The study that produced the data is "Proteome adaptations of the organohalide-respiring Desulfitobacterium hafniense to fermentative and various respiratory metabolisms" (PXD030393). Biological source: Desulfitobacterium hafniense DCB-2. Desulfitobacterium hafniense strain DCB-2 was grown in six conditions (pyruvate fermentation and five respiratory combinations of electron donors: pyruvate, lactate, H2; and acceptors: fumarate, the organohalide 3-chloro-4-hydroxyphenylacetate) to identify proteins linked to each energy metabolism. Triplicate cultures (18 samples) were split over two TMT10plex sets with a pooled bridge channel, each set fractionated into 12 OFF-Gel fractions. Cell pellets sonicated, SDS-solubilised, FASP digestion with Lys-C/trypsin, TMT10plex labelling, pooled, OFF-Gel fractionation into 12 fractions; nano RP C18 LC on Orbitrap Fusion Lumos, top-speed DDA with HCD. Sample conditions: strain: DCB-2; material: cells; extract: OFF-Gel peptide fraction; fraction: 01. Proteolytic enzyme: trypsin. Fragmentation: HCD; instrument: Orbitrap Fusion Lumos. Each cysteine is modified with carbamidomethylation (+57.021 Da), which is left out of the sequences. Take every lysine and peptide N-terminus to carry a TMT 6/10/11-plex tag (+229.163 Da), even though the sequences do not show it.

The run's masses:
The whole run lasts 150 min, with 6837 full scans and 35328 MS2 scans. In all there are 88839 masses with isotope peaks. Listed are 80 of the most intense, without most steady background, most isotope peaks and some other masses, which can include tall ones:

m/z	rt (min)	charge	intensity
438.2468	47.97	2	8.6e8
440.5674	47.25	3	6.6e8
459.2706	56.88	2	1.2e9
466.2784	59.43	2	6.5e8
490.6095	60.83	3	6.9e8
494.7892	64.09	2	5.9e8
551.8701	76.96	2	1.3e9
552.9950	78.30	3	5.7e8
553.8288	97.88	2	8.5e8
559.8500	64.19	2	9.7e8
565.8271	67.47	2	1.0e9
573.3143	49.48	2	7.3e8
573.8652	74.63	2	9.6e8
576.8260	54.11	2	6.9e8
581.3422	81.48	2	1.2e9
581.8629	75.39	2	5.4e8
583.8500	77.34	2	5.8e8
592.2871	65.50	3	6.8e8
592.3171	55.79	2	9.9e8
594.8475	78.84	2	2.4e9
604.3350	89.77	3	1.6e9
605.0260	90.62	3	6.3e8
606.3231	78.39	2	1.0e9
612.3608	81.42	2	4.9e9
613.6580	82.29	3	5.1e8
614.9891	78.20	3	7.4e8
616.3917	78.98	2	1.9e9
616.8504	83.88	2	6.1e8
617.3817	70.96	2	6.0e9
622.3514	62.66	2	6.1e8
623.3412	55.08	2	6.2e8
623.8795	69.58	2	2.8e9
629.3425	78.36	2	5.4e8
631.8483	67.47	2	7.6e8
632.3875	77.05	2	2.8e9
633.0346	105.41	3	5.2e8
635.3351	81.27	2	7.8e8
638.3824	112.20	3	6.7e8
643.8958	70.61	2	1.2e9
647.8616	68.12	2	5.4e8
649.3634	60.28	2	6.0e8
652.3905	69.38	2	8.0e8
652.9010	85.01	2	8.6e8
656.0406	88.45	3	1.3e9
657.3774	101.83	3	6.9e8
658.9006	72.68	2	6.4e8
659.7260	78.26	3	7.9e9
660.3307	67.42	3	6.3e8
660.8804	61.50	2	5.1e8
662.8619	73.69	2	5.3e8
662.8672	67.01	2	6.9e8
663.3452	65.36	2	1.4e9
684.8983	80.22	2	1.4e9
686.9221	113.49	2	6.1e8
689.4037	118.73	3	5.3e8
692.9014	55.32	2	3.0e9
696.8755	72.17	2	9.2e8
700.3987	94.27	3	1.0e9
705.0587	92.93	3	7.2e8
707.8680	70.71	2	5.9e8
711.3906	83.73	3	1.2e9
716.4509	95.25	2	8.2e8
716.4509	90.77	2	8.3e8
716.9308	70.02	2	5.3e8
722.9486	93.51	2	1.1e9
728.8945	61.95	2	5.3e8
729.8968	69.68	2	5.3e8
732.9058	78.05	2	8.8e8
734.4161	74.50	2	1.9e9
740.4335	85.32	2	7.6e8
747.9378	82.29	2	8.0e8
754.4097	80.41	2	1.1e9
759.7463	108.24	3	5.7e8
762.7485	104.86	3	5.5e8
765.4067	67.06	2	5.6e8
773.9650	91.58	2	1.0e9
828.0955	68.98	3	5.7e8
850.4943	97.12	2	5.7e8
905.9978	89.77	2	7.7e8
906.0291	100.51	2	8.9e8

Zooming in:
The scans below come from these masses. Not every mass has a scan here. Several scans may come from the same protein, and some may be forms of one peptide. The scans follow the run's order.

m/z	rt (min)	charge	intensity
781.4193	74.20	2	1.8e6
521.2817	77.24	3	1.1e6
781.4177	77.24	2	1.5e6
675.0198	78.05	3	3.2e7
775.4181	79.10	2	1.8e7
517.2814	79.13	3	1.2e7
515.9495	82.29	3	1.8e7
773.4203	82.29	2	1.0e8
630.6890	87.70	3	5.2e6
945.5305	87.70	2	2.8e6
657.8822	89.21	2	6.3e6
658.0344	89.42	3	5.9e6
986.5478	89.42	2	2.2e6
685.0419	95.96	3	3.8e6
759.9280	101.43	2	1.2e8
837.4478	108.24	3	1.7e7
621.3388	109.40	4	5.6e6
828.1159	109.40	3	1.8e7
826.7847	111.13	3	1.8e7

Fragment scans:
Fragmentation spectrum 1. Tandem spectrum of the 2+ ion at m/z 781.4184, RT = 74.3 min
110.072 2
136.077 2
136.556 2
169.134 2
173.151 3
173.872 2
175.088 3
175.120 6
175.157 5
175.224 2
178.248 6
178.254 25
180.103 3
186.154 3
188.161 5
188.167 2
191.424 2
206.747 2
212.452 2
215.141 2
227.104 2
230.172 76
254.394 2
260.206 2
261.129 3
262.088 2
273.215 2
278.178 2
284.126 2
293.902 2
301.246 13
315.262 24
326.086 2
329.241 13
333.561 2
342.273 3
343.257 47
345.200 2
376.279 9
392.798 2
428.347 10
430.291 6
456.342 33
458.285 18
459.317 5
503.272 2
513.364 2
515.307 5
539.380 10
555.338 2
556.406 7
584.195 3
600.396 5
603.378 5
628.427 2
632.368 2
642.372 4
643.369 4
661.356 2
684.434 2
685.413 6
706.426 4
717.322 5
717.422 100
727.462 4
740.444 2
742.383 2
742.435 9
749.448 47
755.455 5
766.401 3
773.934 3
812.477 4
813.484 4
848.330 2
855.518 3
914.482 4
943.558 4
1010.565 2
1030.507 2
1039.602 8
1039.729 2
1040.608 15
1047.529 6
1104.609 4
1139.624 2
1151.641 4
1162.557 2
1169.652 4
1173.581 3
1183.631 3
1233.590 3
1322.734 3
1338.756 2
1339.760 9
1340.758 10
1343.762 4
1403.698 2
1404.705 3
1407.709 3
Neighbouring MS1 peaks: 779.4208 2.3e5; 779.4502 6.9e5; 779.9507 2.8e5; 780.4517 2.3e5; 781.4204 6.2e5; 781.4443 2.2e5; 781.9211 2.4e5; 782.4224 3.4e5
ID: VADQAAEW(+15.99)GITR (40%)
Protein: Precorrin-8X methylmutase CbiC/CobH (Dhaf_1303, B8G241), if the peptide is right
Matched peaks: y1 at 175.120, y9 at 1047.529, y10 at 1162.557, y11 at 1233.590, b1 at 329.241, b3 at 515.307, b4 at 643.369, b7 at 914.482, b9 at 1173.581, y9-NH3 at 1030.507, a1 at 301.246, tag ion at 230.172

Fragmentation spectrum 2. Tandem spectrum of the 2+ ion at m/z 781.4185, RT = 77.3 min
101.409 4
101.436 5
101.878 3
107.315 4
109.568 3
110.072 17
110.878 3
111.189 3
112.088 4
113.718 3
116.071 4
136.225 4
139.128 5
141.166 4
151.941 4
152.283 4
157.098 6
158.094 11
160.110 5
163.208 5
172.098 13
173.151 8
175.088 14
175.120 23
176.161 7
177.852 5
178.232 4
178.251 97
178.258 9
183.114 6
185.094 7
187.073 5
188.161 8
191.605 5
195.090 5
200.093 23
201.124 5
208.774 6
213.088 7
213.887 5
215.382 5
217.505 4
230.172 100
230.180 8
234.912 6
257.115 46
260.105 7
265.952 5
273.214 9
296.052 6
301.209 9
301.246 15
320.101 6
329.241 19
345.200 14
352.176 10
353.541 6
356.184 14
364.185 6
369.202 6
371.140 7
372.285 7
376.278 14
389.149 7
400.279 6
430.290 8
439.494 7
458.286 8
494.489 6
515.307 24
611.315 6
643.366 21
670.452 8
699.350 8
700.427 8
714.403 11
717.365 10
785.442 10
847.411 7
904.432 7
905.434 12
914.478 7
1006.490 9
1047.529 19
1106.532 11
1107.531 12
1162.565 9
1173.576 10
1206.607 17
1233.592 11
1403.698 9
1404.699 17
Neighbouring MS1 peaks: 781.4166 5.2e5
ID: VADQAAEW(+15.99)GITR (70%)
Protein: Precorrin-8X methylmutase CbiC/CobH (Dhaf_1303, B8G241), if the peptide is right
Matched peaks: y1 at 175.120, y9 at 1047.529, y10 at 1162.565, y11 at 1233.592, b1 at 329.241, b2 at 400.279, b3 at 515.307, b4 at 643.366, b5 at 714.403, b6 at 785.442, b7 at 914.478, b9 at 1173.576, y1-NH3 at 158.094, a1 at 301.246, a2 at 372.285, internal EW(+15.99)G-H2O at 371.140, internal EW(+15.99)G at 389.149, R-NH3 immonium at 112.088, tag ion at 230.172

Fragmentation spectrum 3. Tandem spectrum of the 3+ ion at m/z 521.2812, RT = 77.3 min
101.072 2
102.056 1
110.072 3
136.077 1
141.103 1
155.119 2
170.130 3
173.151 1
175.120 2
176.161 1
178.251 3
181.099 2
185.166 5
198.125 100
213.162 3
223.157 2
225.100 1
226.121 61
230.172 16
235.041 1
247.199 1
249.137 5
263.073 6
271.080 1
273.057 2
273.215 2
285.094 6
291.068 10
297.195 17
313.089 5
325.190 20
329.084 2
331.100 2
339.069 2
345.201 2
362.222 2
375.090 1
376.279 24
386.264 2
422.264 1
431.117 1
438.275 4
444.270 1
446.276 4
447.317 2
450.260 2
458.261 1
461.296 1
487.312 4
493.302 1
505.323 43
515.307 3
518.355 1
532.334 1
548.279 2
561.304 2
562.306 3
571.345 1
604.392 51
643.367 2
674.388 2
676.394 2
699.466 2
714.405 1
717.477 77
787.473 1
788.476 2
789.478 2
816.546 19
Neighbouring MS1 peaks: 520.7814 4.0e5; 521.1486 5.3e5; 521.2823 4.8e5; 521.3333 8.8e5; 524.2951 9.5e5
ID: unknown

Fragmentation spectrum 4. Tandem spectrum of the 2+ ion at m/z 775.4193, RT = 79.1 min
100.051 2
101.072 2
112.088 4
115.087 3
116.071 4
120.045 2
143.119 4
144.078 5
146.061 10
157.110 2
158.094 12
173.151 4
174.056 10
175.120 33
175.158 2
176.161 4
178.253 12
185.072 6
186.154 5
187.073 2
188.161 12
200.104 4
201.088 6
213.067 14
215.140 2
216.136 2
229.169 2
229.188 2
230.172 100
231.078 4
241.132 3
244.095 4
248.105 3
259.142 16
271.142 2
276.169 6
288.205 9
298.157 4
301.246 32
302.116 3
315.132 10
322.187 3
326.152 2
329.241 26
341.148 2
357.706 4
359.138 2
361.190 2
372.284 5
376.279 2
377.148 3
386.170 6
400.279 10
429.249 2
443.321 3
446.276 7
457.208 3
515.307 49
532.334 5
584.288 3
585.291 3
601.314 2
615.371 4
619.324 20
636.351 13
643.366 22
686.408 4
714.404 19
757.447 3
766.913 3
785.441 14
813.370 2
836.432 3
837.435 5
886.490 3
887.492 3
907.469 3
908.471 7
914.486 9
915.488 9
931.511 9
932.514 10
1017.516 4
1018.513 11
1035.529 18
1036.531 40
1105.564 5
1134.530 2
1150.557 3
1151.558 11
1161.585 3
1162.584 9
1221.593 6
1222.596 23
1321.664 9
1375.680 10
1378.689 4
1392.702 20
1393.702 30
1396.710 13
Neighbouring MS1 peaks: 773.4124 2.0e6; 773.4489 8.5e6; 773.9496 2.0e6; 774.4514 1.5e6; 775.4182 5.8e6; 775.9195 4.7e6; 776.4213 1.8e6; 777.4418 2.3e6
ID: VADQAAEW(+3.99)GITR (90%)
Protein: Precorrin-8X methylmutase CbiC/CobH (Dhaf_1303, B8G241)
Matched peaks: y1 at 175.120, y2 at 276.169, y4 at 446.276, y5 at 636.351, y7 at 836.432, y8 at 907.469, y9 at 1035.529, y10 at 1150.557, y11 at 1221.593, b1 at 329.241, b2 at 400.279, b3 at 515.307, b4 at 643.366, b5 at 714.404, b6 at 785.441, b7 at 914.486, b9 at 1161.585, y1-H2O at 157.110, y1-NH3 at 158.094, y2-NH3 at 259.142, y4-NH3 at 429.249, y5-NH3 at 619.324, y9-H2O at 1017.516, a1 at 301.246, a2 at 372.284, a4 at 615.371, a5 at 686.408, a6 at 757.447, a7 at 886.490, internal QAA at 271.142, internal ADQ at 315.132, internal EW(+3.99)G-H2O at 359.138, internal W(+3.99)GI at 361.190, internal EW(+3.99)G at 377.148, internal ADQA at 386.170, Q immonium at 101.072, R-NH3 immonium at 112.088, tag ion at 230.172, a7 13C at 887.492, b7 13C at 915.488

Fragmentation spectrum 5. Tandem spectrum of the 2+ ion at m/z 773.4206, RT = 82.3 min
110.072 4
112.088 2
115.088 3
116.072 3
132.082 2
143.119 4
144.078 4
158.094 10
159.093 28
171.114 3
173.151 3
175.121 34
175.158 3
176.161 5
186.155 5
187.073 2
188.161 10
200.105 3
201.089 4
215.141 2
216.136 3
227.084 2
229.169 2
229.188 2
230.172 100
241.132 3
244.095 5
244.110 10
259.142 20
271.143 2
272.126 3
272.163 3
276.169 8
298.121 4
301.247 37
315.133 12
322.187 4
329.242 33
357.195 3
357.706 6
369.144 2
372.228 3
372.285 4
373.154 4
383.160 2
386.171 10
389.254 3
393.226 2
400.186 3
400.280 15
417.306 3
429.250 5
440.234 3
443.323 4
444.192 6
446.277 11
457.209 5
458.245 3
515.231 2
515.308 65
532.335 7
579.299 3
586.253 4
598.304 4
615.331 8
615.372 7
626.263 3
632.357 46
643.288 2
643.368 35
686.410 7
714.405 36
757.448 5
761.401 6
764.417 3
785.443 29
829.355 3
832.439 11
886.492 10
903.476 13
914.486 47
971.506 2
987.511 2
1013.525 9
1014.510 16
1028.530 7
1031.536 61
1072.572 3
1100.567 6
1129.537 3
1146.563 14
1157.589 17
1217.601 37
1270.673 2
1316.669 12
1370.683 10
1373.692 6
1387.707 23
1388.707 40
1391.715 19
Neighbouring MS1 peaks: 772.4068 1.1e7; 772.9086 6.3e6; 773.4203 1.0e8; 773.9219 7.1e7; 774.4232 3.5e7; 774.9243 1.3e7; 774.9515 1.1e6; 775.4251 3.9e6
Against scan 4, the neutral mass is about 4.00 Da lighter. The peaks in common include scan 4's b3, b4, b5, b6, b7, y1, y2 and y4. Moved by the same mass: scan 4's b9 to 1157.589, y5 to 632.357, y7 to 832.439, y8 to 903.476, y9 to 1031.536.
ID: VADQAAEWGITR (99%)
Protein: Precorrin-8X methylmutase CbiC/CobH (Dhaf_1303, B8G241)
Matched peaks: y1 at 175.121, y2 at 276.169, y3 at 389.254, y4 at 446.277, y5 at 632.357, y6 at 761.401, y7 at 832.439, y8 at 903.476, y9 at 1031.536, y10 at 1146.563, y11 at 1217.601, b1 at 329.242, b2 at 400.280, b3 at 515.308, b4 at 643.368, b5 at 714.405, b6 at 785.443, b7 at 914.486, b8 at 1100.567, b9 at 1157.589, b10 at 1270.673, y1-NH3 at 158.094, y2-NH3 at 259.142, y3-NH3 at 372.228, y4-NH3 at 429.250, y5-NH3 at 615.331, y9-H2O at 1013.525, y9-NH3 at 1014.510, y10-NH3 at 1129.537, a1 at 301.247, a2 at 372.285, a4 at 615.372, a5 at 686.410, a6 at 757.448, a7 at 886.492, a8 at 1072.572, prec-H2O++ at 764.417, internal GI-CO at 143.119, internal GI at 171.114, internal AD at 187.073, internal QA at 200.105, internal AE at 201.089, internal IT at 215.141, internal DQ at 244.095, internal WG at 244.110, internal QAA at 271.143, internal AAE at 272.126, internal GIT at 272.163, internal ADQ at 315.133, internal WGI at 357.195, internal EWG at 373.154, internal ADQA at 386.171, internal QAAE at 400.186, internal AEWG at 444.192, internal WGIT at 458.245, R-NH3 immonium at 112.088, W immonium at 159.093, tag ion at 230.172

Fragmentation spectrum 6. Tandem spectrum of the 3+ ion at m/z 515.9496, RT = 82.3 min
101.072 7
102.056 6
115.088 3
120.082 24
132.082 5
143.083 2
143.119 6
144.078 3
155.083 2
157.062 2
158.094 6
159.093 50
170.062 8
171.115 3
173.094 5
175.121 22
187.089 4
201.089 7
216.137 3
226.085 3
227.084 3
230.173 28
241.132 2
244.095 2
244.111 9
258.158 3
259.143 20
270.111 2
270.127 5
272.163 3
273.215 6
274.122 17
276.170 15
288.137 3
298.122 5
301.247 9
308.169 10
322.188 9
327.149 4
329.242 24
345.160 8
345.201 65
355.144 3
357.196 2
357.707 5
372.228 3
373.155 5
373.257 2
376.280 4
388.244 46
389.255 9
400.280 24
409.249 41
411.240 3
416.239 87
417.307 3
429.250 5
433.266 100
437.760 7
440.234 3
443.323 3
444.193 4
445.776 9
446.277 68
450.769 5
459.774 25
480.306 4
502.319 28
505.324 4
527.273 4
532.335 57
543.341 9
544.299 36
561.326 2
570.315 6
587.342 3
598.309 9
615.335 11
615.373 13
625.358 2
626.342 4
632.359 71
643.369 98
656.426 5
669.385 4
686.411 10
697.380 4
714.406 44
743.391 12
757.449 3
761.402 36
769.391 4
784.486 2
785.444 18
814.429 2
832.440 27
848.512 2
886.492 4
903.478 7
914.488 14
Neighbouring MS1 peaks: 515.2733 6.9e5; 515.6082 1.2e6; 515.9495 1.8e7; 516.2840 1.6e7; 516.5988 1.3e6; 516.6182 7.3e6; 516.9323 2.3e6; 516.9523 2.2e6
Same neutral mass as scan 5, in a different charge state and at about the same time. The peaks in common include that scan's y1, y2, y3, y4, y5, y6, y7 and y8.
ID: VADQAAEWGITR (99%)
Protein: Precorrin-8X methylmutase CbiC/CobH (Dhaf_1303, B8G241)
Matched peaks: y1 at 175.121, y2 at 276.170, y3 at 389.255, y4 at 446.277, y5 at 632.359, y6 at 761.402, y7 at 832.440, y8 at 903.478, b1 at 329.242, b2 at 400.280, b4 at 643.369, b5 at 714.406, b6 at 785.444, b7 at 914.488, y1-NH3 at 158.094, y2-H2O at 258.158, y2-NH3 at 259.143, y3-NH3 at 372.228, y4-NH3 at 429.250, y5-NH3 at 615.335, y5-NH3++ at 308.169, y6-H2O at 743.391, y7-H2O at 814.429, b4-H2O at 625.358, b4-NH3 at 626.342, b5-NH3 at 697.380, a1 at 301.247, a4 at 615.373, a5 at 686.411, a6 at 757.449, a7 at 886.492, internal AA-CO at 115.088, internal AA at 143.083, internal GI-CO at 143.119, internal GI at 171.115, internal AE-CO at 173.094, internal AE at 201.089, internal DQ at 244.095, internal WG at 244.111, internal GIT at 272.163, internal EWG-H2O at 355.144, internal WGI at 357.196, internal EWG at 373.155, internal AEWG at 444.193, Q immonium at 101.072, E immonium at 102.056, W immonium at 159.093, tag ion at 230.173

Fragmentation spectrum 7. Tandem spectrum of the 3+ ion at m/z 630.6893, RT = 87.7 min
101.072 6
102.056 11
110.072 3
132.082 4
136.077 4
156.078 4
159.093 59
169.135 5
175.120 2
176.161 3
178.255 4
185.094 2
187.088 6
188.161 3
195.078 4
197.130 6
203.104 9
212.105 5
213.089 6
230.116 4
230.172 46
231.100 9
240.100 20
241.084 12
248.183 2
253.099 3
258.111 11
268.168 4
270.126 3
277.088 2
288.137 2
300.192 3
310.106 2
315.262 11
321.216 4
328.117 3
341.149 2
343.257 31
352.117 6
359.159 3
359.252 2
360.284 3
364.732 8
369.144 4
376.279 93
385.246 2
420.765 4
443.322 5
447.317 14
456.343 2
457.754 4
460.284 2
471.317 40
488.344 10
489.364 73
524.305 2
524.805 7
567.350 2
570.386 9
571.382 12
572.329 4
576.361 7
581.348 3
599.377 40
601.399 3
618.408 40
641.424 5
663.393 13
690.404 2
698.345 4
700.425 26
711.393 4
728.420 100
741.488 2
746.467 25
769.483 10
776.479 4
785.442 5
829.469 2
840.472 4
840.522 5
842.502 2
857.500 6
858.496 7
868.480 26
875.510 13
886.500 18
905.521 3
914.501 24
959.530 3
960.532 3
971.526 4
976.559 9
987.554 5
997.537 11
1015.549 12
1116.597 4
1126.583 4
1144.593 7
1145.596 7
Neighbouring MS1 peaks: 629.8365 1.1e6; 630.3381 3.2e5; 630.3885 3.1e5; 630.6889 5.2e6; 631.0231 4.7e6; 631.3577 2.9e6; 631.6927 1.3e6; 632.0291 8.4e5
ID: LQQEWTEQELK (99%)
Protein: Precorrin-8X methylmutase CbiC/CobH (Dhaf_1303, B8G241)
Matched peaks: y1 at 376.279, y2 at 489.364, y3 at 618.408, y4 at 746.467, y5 at 875.510, y6 at 976.559, b1 at 343.257, b2 at 471.317, b3 at 599.377, b4 at 728.420, b5 at 914.501, b6 at 1015.549, b7 at 1144.593, y1-NH3 at 359.252, y4-H2O++ at 364.732, y5-H2O at 857.500, y6-NH3 at 959.530, b4-NH3 at 711.393, b6-H2O at 997.537, b7-H2O at 1126.583, a1 at 315.262, a2 at 443.322, a3 at 571.382, a4 at 700.425, a5 at 886.500, a6 at 987.554, a7 at 1116.597, internal TE-CO at 203.104, internal TE-H2O at 213.089, internal QE-CO at 230.116, internal TE at 231.100, internal QE-H2O at 240.100, internal QE at 258.111, internal WT-H2O at 270.126, internal WT at 288.137, internal TEQ-H2O at 341.149, internal TEQ at 359.159, Q immonium at 101.072, E immonium at 102.056, W immonium at 159.093, tag ion at 230.172, y6-NH3 13C at 960.532, b7 13C at 1145.596

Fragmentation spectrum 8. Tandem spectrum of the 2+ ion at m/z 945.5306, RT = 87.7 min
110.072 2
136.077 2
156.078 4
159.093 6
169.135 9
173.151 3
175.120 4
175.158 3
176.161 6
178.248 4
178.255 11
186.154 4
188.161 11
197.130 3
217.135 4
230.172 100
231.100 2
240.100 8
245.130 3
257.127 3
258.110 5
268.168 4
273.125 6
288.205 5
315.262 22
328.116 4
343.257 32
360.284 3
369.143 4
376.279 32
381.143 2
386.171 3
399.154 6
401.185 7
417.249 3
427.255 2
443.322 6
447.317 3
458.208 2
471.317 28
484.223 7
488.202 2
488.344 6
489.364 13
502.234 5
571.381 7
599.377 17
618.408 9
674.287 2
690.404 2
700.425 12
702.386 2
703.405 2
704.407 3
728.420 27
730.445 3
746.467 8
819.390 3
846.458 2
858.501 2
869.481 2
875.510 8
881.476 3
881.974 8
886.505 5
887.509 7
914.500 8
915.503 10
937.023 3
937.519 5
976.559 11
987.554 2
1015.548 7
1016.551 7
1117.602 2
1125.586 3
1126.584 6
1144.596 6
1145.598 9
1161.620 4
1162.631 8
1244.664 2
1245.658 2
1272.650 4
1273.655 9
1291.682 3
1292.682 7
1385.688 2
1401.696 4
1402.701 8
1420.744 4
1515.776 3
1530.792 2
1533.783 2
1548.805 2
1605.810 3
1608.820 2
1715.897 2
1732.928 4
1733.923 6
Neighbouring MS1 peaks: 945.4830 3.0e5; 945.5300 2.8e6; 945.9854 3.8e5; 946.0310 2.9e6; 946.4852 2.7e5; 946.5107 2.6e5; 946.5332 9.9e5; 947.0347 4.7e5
The same neutral mass as scan 7, at another charge and at about the same time. The peaks in common include that scan's b6, b7, y1, y2, y3, y4, y5 and y6.
ID: LQQEWTEQELK (99%)
Protein: Precorrin-8X methylmutase CbiC/CobH (Dhaf_1303, B8G241)
Matched peaks: y1 at 376.279, y2 at 489.364, y3 at 618.408, y4 at 746.467, y5 at 875.510, y6 at 976.559, y7 at 1162.631, y8 at 1291.682, b1 at 343.257, b2 at 471.317, b3 at 599.377, b4 at 728.420, b5 at 914.500, b6 at 1015.548, b7 at 1144.596, b8 at 1272.650, b9 at 1401.696, b7-H2O at 1126.584, a1 at 315.262, a2 at 443.322, a3 at 571.381, a4 at 700.425, a5 at 886.505, a6 at 987.554, a8 at 1244.664, prec-NH3++ at 937.023, internal TE at 231.100, internal QE-H2O at 240.100, internal QQ at 257.127, internal QE at 258.110, internal QQE at 386.171, internal TEQE at 488.202, W immonium at 159.093, tag ion at 230.172, prec-NH3++ 13C at 937.519, b6 13C at 1016.551, a8 13C at 1245.658

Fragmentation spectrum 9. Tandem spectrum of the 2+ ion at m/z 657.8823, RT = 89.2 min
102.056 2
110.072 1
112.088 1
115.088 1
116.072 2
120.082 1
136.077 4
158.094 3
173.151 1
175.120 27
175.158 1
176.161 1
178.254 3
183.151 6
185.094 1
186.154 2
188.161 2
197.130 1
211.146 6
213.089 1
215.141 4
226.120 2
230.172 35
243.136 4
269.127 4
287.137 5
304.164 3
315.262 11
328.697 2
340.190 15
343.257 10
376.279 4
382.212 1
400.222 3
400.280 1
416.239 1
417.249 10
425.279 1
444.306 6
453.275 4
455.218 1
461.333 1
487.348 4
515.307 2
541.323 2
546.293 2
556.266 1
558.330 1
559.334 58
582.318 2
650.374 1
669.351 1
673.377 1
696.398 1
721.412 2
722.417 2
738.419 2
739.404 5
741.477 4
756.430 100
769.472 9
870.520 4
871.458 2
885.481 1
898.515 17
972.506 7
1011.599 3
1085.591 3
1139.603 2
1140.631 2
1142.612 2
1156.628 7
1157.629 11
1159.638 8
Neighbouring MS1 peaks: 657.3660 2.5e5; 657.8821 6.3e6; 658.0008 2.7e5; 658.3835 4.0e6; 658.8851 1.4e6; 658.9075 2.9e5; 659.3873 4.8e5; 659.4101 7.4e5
ID: ITDPLEIER (99%)
Protein: Precorrin-8X methylmutase CbiC/CobH (Dhaf_1303, B8G241)
Matched peaks: y1 at 175.120, y2 at 304.164, y3 at 417.249, y4 at 546.293, y6 at 756.430, y7 at 871.458, y8 at 972.506, b1 at 343.257, b2 at 444.306, b3 at 559.334, b5 at 769.472, b6 at 898.515, b7 at 1011.599, y1-NH3 at 158.094, y2-NH3 at 287.137, y3-NH3 at 400.222, y6-H2O at 738.419, y6-NH3 at 739.404, b3-H2O at 541.323, a1 at 315.262, a5 at 741.477, a6 at 870.520, internal PL-CO at 183.151, internal DP-CO at 185.094, internal PL at 211.146, internal DP at 213.089, internal LE-CO at 215.141, internal LE at 243.136, internal PLE at 340.190, internal PLEI at 453.275, internal DPLE at 455.218, internal PLEIE at 582.318, E immonium at 102.056, R-NH3 immonium at 112.088, tag ion at 230.172

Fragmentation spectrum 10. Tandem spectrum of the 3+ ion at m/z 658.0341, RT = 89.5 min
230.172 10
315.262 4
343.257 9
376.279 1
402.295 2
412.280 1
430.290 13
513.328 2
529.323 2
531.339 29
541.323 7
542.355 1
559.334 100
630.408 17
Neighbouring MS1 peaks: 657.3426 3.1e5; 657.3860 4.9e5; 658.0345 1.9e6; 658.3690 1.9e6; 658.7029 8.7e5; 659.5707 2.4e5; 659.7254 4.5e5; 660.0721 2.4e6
ID: ALQQGAPVITDVEM(+15.99)VR (60%)
Protein: Precorrin-8X methylmutase CbiC/CobH (Dhaf_1303, B8G241), if the peptide is right
Matched peaks: b3 at 542.355, tag ion at 230.172

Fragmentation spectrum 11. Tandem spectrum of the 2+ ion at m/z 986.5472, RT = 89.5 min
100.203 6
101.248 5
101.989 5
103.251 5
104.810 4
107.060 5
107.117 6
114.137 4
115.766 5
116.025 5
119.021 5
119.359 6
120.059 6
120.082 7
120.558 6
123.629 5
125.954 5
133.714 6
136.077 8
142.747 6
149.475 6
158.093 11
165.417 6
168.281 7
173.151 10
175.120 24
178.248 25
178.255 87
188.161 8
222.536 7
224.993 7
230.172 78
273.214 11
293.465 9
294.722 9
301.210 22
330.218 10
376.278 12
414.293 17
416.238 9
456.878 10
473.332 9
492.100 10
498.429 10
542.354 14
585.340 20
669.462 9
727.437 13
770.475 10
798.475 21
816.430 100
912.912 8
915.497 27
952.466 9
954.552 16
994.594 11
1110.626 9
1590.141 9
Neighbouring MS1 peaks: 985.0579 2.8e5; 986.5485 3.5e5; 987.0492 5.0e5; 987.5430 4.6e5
ID: ALQQGAPVITDVEM(+15.99)VR (90%)
Protein: Precorrin-8X methylmutase CbiC/CobH (Dhaf_1303, B8G241)
Matched peaks: y1 at 175.120, b1 at 301.210, b2 at 414.293, b3 at 542.354, b5 at 727.437, b6 at 798.475, b8 at 994.594, y1-NH3 at 158.093, y5-CH4SO at 585.340, y10-CH4SO at 1110.626, a1 at 273.214, a6 at 770.475, prec-CH4SO++ at 954.552, tag ion at 230.172

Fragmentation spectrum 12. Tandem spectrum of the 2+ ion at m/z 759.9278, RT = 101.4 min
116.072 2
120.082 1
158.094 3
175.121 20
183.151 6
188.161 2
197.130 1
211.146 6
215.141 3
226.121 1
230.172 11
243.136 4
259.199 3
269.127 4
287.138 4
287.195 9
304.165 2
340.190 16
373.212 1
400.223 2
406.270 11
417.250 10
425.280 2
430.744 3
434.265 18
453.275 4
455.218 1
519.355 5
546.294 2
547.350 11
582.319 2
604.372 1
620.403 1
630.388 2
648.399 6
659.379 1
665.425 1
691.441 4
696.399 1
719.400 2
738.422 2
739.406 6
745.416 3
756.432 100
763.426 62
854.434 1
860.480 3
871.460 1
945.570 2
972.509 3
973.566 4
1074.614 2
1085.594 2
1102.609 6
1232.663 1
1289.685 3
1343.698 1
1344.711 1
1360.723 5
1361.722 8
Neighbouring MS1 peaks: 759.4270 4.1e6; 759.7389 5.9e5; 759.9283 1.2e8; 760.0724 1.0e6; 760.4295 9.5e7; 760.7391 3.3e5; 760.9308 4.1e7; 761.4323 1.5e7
Against scan 9, the neutral mass is about 204.09 Da heavier. The peaks in common include scan 9's y1, y2, y3, y4, y6, y7 and y8. Moved by the same mass: scan 9's b1 to 547.350 (b3 here), b2 to 648.399 (b4 here), b3 to 763.426 (b5 here), b5 to 973.566 (b7 here), b6 to 1102.609 (b8 here).
ID: GFITDPLEIER (99%)
Protein: Precorrin-8X methylmutase CbiC/CobH (Dhaf_1303, B8G241)
Matched peaks: y1 at 175.121, y2 at 304.165, y3 at 417.250, y4 at 546.294, y5 at 659.379, y6 at 756.432, y7 at 871.460, y8 at 972.509, y9 at 1085.594, y10 at 1232.663, b1 at 287.195, b2 at 434.265, b3 at 547.350, b4 at 648.399, b5 at 763.426, b6 at 860.480, b7 at 973.566, b8 at 1102.609, y1-NH3 at 158.094, y2-NH3 at 287.138, y3-NH3 at 400.223, y6-H2O at 738.422, y6-NH3 at 739.406, y7-NH3 at 854.434, b4-H2O at 630.388, b5-H2O at 745.416, a1 at 259.199, a2 at 406.270, a3 at 519.355, a4 at 620.403, a7 at 945.570, a8 at 1074.614, internal PL-CO at 183.151, internal IT-H2O at 197.130, internal PL at 211.146, internal IT at 215.141, internal LE at 243.136, internal PLE at 340.190, internal PLEI at 453.275, internal DPLE at 455.218, internal PLEIE at 582.319, F immonium at 120.082, tag ion at 230.172

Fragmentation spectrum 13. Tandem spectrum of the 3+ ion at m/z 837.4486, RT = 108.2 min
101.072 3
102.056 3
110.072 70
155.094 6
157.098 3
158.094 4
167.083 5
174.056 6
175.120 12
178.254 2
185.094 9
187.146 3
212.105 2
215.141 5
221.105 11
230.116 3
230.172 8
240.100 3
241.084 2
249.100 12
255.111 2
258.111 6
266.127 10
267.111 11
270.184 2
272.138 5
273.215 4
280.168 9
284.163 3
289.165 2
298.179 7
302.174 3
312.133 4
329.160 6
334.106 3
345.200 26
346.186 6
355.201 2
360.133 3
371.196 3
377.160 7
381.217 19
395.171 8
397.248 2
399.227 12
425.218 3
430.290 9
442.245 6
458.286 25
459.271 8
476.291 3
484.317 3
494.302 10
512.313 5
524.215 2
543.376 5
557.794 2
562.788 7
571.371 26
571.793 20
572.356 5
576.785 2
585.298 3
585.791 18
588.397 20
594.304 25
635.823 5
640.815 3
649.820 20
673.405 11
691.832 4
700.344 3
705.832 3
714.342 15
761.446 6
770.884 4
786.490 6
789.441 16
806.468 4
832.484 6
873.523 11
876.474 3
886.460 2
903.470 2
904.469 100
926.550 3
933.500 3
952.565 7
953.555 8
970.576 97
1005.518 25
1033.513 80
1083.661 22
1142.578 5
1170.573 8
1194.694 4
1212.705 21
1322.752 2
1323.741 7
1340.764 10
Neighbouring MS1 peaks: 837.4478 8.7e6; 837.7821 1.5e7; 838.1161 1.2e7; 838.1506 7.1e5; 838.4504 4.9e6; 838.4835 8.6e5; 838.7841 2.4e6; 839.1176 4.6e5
ID: DLLW(+31.99)DEHQELPSITILGNR (90%)
Protein: Precorrin-8X methylmutase CbiC/CobH (Dhaf_1303, B8G241)
Matched peaks: y1 at 175.120, y2 at 289.165, y3 at 346.186, y4 at 459.271, y5 at 572.356, y6 at 673.405, y7 at 786.490, y8 at 873.523, y9 at 970.576, y10 at 1083.661, y11 at 1212.705, y12 at 1340.764, b1 at 345.200, b2 at 458.286, b3 at 571.371, b4 at 789.441, b5 at 904.469, b6 at 1033.513, b7 at 1170.573, b7++ at 585.791, b8++ at 649.820, b9++ at 714.342, b10++ at 770.884, y1-NH3 at 158.094, y2-NH3 at 272.138, y3-NH3 at 329.160, y4-NH3 at 442.245, y9-H2O at 952.565, y9-NH3 at 953.555, y11-H2O at 1194.694, y12-H2O at 1322.752, y12-NH3 at 1323.741, b5-H2O at 886.460, b7-H2O++ at 576.785, b8-H2O++ at 640.815, b9-NH3++ at 705.832, a2 at 430.290, a3 at 543.376, a4 at 761.446, a5 at 876.474, a6 at 1005.518, a7 at 1142.578, internal PS-CO at 157.098, internal PS-H2O at 167.083, internal PS at 185.094, internal IT-CO at 187.146, internal IT at 215.141, internal QE-CO at 230.116, internal QE-H2O at 240.100, internal EH-H2O at 249.100, internal QE at 258.111, internal HQ at 266.127, internal EH at 267.111, internal LPS-H2O at 280.168, internal SIT-H2O at 284.163, internal LPS at 298.179, internal SIT at 302.174, internal W(+31.99)D at 334.106, internal QEL at 371.196, internal EHQ-H2O at 377.160, internal EHQ at 395.171, internal PSIT at 399.227, internal PSITI at 512.313, internal EHQE at 524.215, Q immonium at 101.072, E immonium at 102.056, H immonium at 110.072, tag ion at 230.172

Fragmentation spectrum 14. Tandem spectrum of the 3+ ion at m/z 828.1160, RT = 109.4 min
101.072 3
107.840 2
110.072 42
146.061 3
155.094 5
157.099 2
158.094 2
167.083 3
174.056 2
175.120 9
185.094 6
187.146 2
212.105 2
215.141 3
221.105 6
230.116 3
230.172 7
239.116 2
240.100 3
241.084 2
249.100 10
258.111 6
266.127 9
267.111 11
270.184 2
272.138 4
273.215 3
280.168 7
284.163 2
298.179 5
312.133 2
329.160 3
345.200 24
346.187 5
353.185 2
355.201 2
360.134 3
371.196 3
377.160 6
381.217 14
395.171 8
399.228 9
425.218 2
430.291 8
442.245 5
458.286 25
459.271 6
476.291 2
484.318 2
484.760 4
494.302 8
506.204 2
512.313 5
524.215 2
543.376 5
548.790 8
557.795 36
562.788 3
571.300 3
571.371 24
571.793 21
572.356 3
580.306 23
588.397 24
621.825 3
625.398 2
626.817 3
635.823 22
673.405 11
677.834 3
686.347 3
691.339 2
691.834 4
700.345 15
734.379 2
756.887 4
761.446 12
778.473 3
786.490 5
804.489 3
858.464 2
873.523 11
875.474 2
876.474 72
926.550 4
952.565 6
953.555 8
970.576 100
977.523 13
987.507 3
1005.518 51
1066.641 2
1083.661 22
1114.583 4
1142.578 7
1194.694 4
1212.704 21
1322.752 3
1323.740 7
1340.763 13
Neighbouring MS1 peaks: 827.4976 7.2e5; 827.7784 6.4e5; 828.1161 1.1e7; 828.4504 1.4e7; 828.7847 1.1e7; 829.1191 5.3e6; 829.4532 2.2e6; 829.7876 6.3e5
Against scan 13, this peptide measures about 28.00 Da lighter. The peaks in common include scan 13's y5, y6, y7, y8, y9, y10, y11 and y12. Moved by the same mass, divided by the ion's charge: scan 13's b4 to 761.446, b5 to 876.474, b6 to 1005.518, b7 to 1142.578, b7++ to 571.793.
ID: DLLW(+3.99)DEHQELPSITILGNR (90%)
Protein: Precorrin-8X methylmutase CbiC/CobH (Dhaf_1303, B8G241)
Matched peaks: y1 at 175.120, y3 at 346.187, y4 at 459.271, y5 at 572.356, y6 at 673.405, y7 at 786.490, y8 at 873.523, y9 at 970.576, y10 at 1083.661, y11 at 1212.704, y12 at 1340.763, b1 at 345.200, b2 at 458.286, b3 at 571.371, b4 at 761.446, b5 at 876.474, b6 at 1005.518, b7 at 1142.578, b7++ at 571.793, b8++ at 635.823, b9++ at 700.345, b10++ at 756.887, y1-NH3 at 158.094, y2-NH3 at 272.138, y3-NH3 at 329.160, y4-NH3 at 442.245, y9-H2O at 952.565, y9-NH3 at 953.555, y10-NH3 at 1066.641, y11-H2O at 1194.694, y12-H2O at 1322.752, y12-NH3 at 1323.740, b5-H2O at 858.464, b6-H2O at 987.507, b7-H2O++ at 562.788, b8-H2O++ at 626.817, b9-H2O++ at 691.339, b9-NH3++ at 691.834, a2 at 430.291, a3 at 543.376, a6 at 977.523, a7 at 1114.583, internal PS-CO at 157.099, internal PS-H2O at 167.083, internal PS at 185.094, internal IT-CO at 187.146, internal IT at 215.141, internal QE-CO at 230.116, internal EH-CO at 239.116, internal QE-H2O at 240.100, internal EH-H2O at 249.100, internal QE at 258.111, internal HQ at 266.127, internal EH at 267.111, internal LPS-H2O at 280.168, internal LPS at 298.179, internal QEL-H2O at 353.185, internal QEL at 371.196, internal EHQ-H2O at 377.160, internal EHQ at 395.171, internal PSIT at 399.228, internal PSITI at 512.313, internal EHQE at 524.215, internal PSITIL at 625.398, Q immonium at 101.072, H immonium at 110.072, tag ion at 230.172

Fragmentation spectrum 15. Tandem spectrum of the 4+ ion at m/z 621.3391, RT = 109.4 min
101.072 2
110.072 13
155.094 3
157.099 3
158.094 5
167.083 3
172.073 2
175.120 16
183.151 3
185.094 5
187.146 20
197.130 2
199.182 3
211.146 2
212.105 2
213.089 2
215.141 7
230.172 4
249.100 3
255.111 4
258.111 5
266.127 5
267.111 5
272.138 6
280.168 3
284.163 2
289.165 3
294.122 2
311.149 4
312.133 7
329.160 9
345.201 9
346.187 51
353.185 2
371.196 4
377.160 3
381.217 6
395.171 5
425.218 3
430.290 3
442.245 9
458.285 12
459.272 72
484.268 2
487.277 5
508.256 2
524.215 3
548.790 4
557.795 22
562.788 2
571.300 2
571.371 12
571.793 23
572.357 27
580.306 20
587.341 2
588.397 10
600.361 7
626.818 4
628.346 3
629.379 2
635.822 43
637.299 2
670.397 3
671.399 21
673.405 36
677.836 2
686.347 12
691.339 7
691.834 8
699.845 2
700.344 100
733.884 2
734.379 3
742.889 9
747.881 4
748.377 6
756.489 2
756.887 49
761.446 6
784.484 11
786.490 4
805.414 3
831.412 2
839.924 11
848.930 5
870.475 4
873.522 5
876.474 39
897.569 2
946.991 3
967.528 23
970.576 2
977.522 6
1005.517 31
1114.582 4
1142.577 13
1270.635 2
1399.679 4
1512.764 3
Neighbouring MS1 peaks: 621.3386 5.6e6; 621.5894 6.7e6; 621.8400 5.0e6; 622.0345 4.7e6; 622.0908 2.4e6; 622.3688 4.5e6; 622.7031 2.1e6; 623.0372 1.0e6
The same neutral mass as scan 14, at another charge and at about the same time. Shared peaks include that scan's y1, y3, y4, y5, y6, y7, y8 and y9.
ID: DLLW(+3.99)DEHQELPSITILGNR (90%)
Protein: Precorrin-8X methylmutase CbiC/CobH (Dhaf_1303, B8G241)
Matched peaks: y1 at 175.120, y2 at 289.165, y3 at 346.187, y4 at 459.272, y5 at 572.357, y6 at 673.405, y7 at 786.490, y8 at 873.522, y9 at 970.576, b1 at 345.201, b2 at 458.285, b3 at 571.371, b4 at 761.446, b5 at 876.474, b6 at 1005.517, b7 at 1142.577, b7++ at 571.793, b8 at 1270.635, b8++ at 635.822, b9 at 1399.679, b9++ at 700.344, b10 at 1512.764, b10++ at 756.887, b11++ at 805.414, b12++ at 848.930, y1-NH3 at 158.094, y2-NH3 at 272.138, y3-NH3 at 329.160, y4-NH3 at 442.245, b7-H2O++ at 562.788, b8-H2O++ at 626.818, b9-H2O++ at 691.339, b9-NH3++ at 691.834, b10-H2O++ at 747.881, b10-NH3++ at 748.377, b12-H2O++ at 839.924, b14-H2O++ at 946.991, a2 at 430.290, a6 at 977.522, a7 at 1114.582, internal PS-CO at 157.099, internal PS-H2O at 167.083, internal GN at 172.073, internal LP-CO at 183.151, internal PS at 185.094, internal IT-CO at 187.146, internal IT-H2O at 197.130, internal LP at 211.146, internal IT at 215.141, internal EH-H2O at 249.100, internal QE at 258.111, internal HQ at 266.127, internal EH at 267.111, internal QEL-H2O at 353.185, internal QEL at 371.196, internal EHQ-H2O at 377.160, internal EHQ at 395.171, internal HQEL at 508.256, internal EHQE at 524.215, Q immonium at 101.072, H immonium at 110.072, tag ion at 230.172

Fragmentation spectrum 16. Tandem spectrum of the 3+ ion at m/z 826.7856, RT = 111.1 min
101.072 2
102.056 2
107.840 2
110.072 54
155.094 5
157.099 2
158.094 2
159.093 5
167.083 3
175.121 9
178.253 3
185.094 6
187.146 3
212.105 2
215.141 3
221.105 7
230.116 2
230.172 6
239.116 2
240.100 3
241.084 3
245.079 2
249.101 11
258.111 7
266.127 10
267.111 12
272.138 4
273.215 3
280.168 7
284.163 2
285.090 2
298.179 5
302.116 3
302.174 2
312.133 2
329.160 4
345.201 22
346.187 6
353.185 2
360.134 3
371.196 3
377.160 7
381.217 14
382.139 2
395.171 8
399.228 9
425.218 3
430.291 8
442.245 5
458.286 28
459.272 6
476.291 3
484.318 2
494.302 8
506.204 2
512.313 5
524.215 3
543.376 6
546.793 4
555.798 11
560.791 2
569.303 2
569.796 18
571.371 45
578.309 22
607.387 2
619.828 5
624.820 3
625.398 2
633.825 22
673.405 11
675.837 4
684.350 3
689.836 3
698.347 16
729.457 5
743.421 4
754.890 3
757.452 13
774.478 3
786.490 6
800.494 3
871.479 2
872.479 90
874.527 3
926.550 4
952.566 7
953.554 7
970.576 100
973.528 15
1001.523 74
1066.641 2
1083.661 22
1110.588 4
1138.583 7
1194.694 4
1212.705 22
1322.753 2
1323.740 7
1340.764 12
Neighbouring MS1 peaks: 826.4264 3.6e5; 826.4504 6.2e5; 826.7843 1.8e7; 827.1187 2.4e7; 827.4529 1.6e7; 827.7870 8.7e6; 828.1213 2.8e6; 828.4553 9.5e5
Against scan 14, the neutral mass is about 3.99 Da lighter. Recurring here: that scan's y3, y4, y6, y7, y9, y10, y11 and y12. Moved by the same mass, divided by the ion's charge: scan 14's b4 to 757.452, b5 to 872.479, b6 to 1001.523, b7 to 1138.583, b7++ to 569.796.
ID: DLLWDEHQELPSITILGNR (99%)
Protein: Precorrin-8X methylmutase CbiC/CobH (Dhaf_1303, B8G241)
Matched peaks: y1 at 175.121, y3 at 346.187, y4 at 459.272, y6 at 673.405, y7 at 786.490, y9 at 970.576, y10 at 1083.661, y11 at 1212.705, y12 at 1340.764, b1 at 345.201, b2 at 458.286, b3 at 571.371, b4 at 757.452, b5 at 872.479, b6 at 1001.523, b7 at 1138.583, b7++ at 569.796, b8++ at 633.825, b9++ at 698.347, b10++ at 754.890, y1-NH3 at 158.094, y2-NH3 at 272.138, y3-NH3 at 329.160, y4-NH3 at 442.245, y9-H2O at 952.566, y9-NH3 at 953.554, y10-NH3 at 1066.641, y11-H2O at 1194.694, y12-H2O at 1322.753, y12-NH3 at 1323.740, b7-H2O++ at 560.791, b8-H2O++ at 624.820, b9-NH3++ at 689.836, a2 at 430.291, a3 at 543.376, a4 at 729.457, a6 at 973.528, a7 at 1110.588, internal PS-CO at 157.099, internal PS-H2O at 167.083, internal PS at 185.094, internal IT-CO at 187.146, internal IT at 215.141, internal QE-CO at 230.116, internal EH-CO at 239.116, internal QE-H2O at 240.100, internal DE at 245.079, internal EH-H2O at 249.101, internal QE at 258.111, internal HQ at 266.127, internal EH at 267.111, internal LPS-H2O at 280.168, internal SIT-H2O at 284.163, internal LPS at 298.179, internal WD at 302.116, internal SIT at 302.174, internal QEL-H2O at 353.185, internal QEL at 371.196, internal EHQ-H2O at 377.160, internal DEH at 382.139, internal EHQ at 395.171, internal PSIT at 399.228, internal PSITI at 512.313, internal EHQE at 524.215, internal PSITIL at 625.398, Q immonium at 101.072, E immonium at 102.056, H immonium at 110.072, W immonium at 159.093, tag ion at 230.172

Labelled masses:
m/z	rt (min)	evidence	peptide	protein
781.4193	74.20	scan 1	VADQAAEW(+15.99)GITR (only a guess)	Precorrin-8X methylmutase CbiC/CobH (B8G241), if the peptide is right
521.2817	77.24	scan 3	no label	-
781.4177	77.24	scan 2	VADQAAEW(+15.99)GITR (uncertain)	Precorrin-8X methylmutase CbiC/CobH (B8G241), if the peptide is right
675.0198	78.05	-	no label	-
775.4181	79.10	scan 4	VADQAAEW(+3.99)GITR	Precorrin-8X methylmutase CbiC/CobH (B8G241)
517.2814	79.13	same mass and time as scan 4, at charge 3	VADQAAEW(+3.99)GITR	Precorrin-8X methylmutase CbiC/CobH (B8G241)
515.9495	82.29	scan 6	VADQAAEWGITR	Precorrin-8X methylmutase CbiC/CobH (B8G241)
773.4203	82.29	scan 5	VADQAAEWGITR	Precorrin-8X methylmutase CbiC/CobH (B8G241)
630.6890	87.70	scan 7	LQQEWTEQELK	Precorrin-8X methylmutase CbiC/CobH (B8G241)
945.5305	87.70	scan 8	LQQEWTEQELK	Precorrin-8X methylmutase CbiC/CobH (B8G241)
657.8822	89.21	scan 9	ITDPLEIER	Precorrin-8X methylmutase CbiC/CobH (B8G241)
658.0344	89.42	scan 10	ALQQGAPVITDVEM(+15.99)VR (uncertain)	Precorrin-8X methylmutase CbiC/CobH (B8G241), if the peptide is right
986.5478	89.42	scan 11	ALQQGAPVITDVEM(+15.99)VR	Precorrin-8X methylmutase CbiC/CobH (B8G241)
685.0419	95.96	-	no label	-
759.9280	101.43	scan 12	GFITDPLEIER	Precorrin-8X methylmutase CbiC/CobH (B8G241)
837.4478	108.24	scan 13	DLLW(+31.99)DEHQELPSITILGNR	Precorrin-8X methylmutase CbiC/CobH (B8G241)
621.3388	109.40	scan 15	DLLW(+3.99)DEHQELPSITILGNR	Precorrin-8X methylmutase CbiC/CobH (B8G241)
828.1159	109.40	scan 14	DLLW(+3.99)DEHQELPSITILGNR	Precorrin-8X methylmutase CbiC/CobH (B8G241)
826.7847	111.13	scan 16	DLLWDEHQELPSITILGNR	Precorrin-8X methylmutase CbiC/CobH (B8G241)

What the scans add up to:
- Scans 4, 5, 6, 7, 8, 9, 11, 12, 13, 14, 15 and 16: 6 peptides of Precorrin-8X methylmutase CbiC/CobH (Dhaf_1303, B8G241). These scans cover residues 3-13, 23-33, 64-79, 103-114 and 172-190 of its 212 residues. Scans 1, 2 and 10 may belong here too.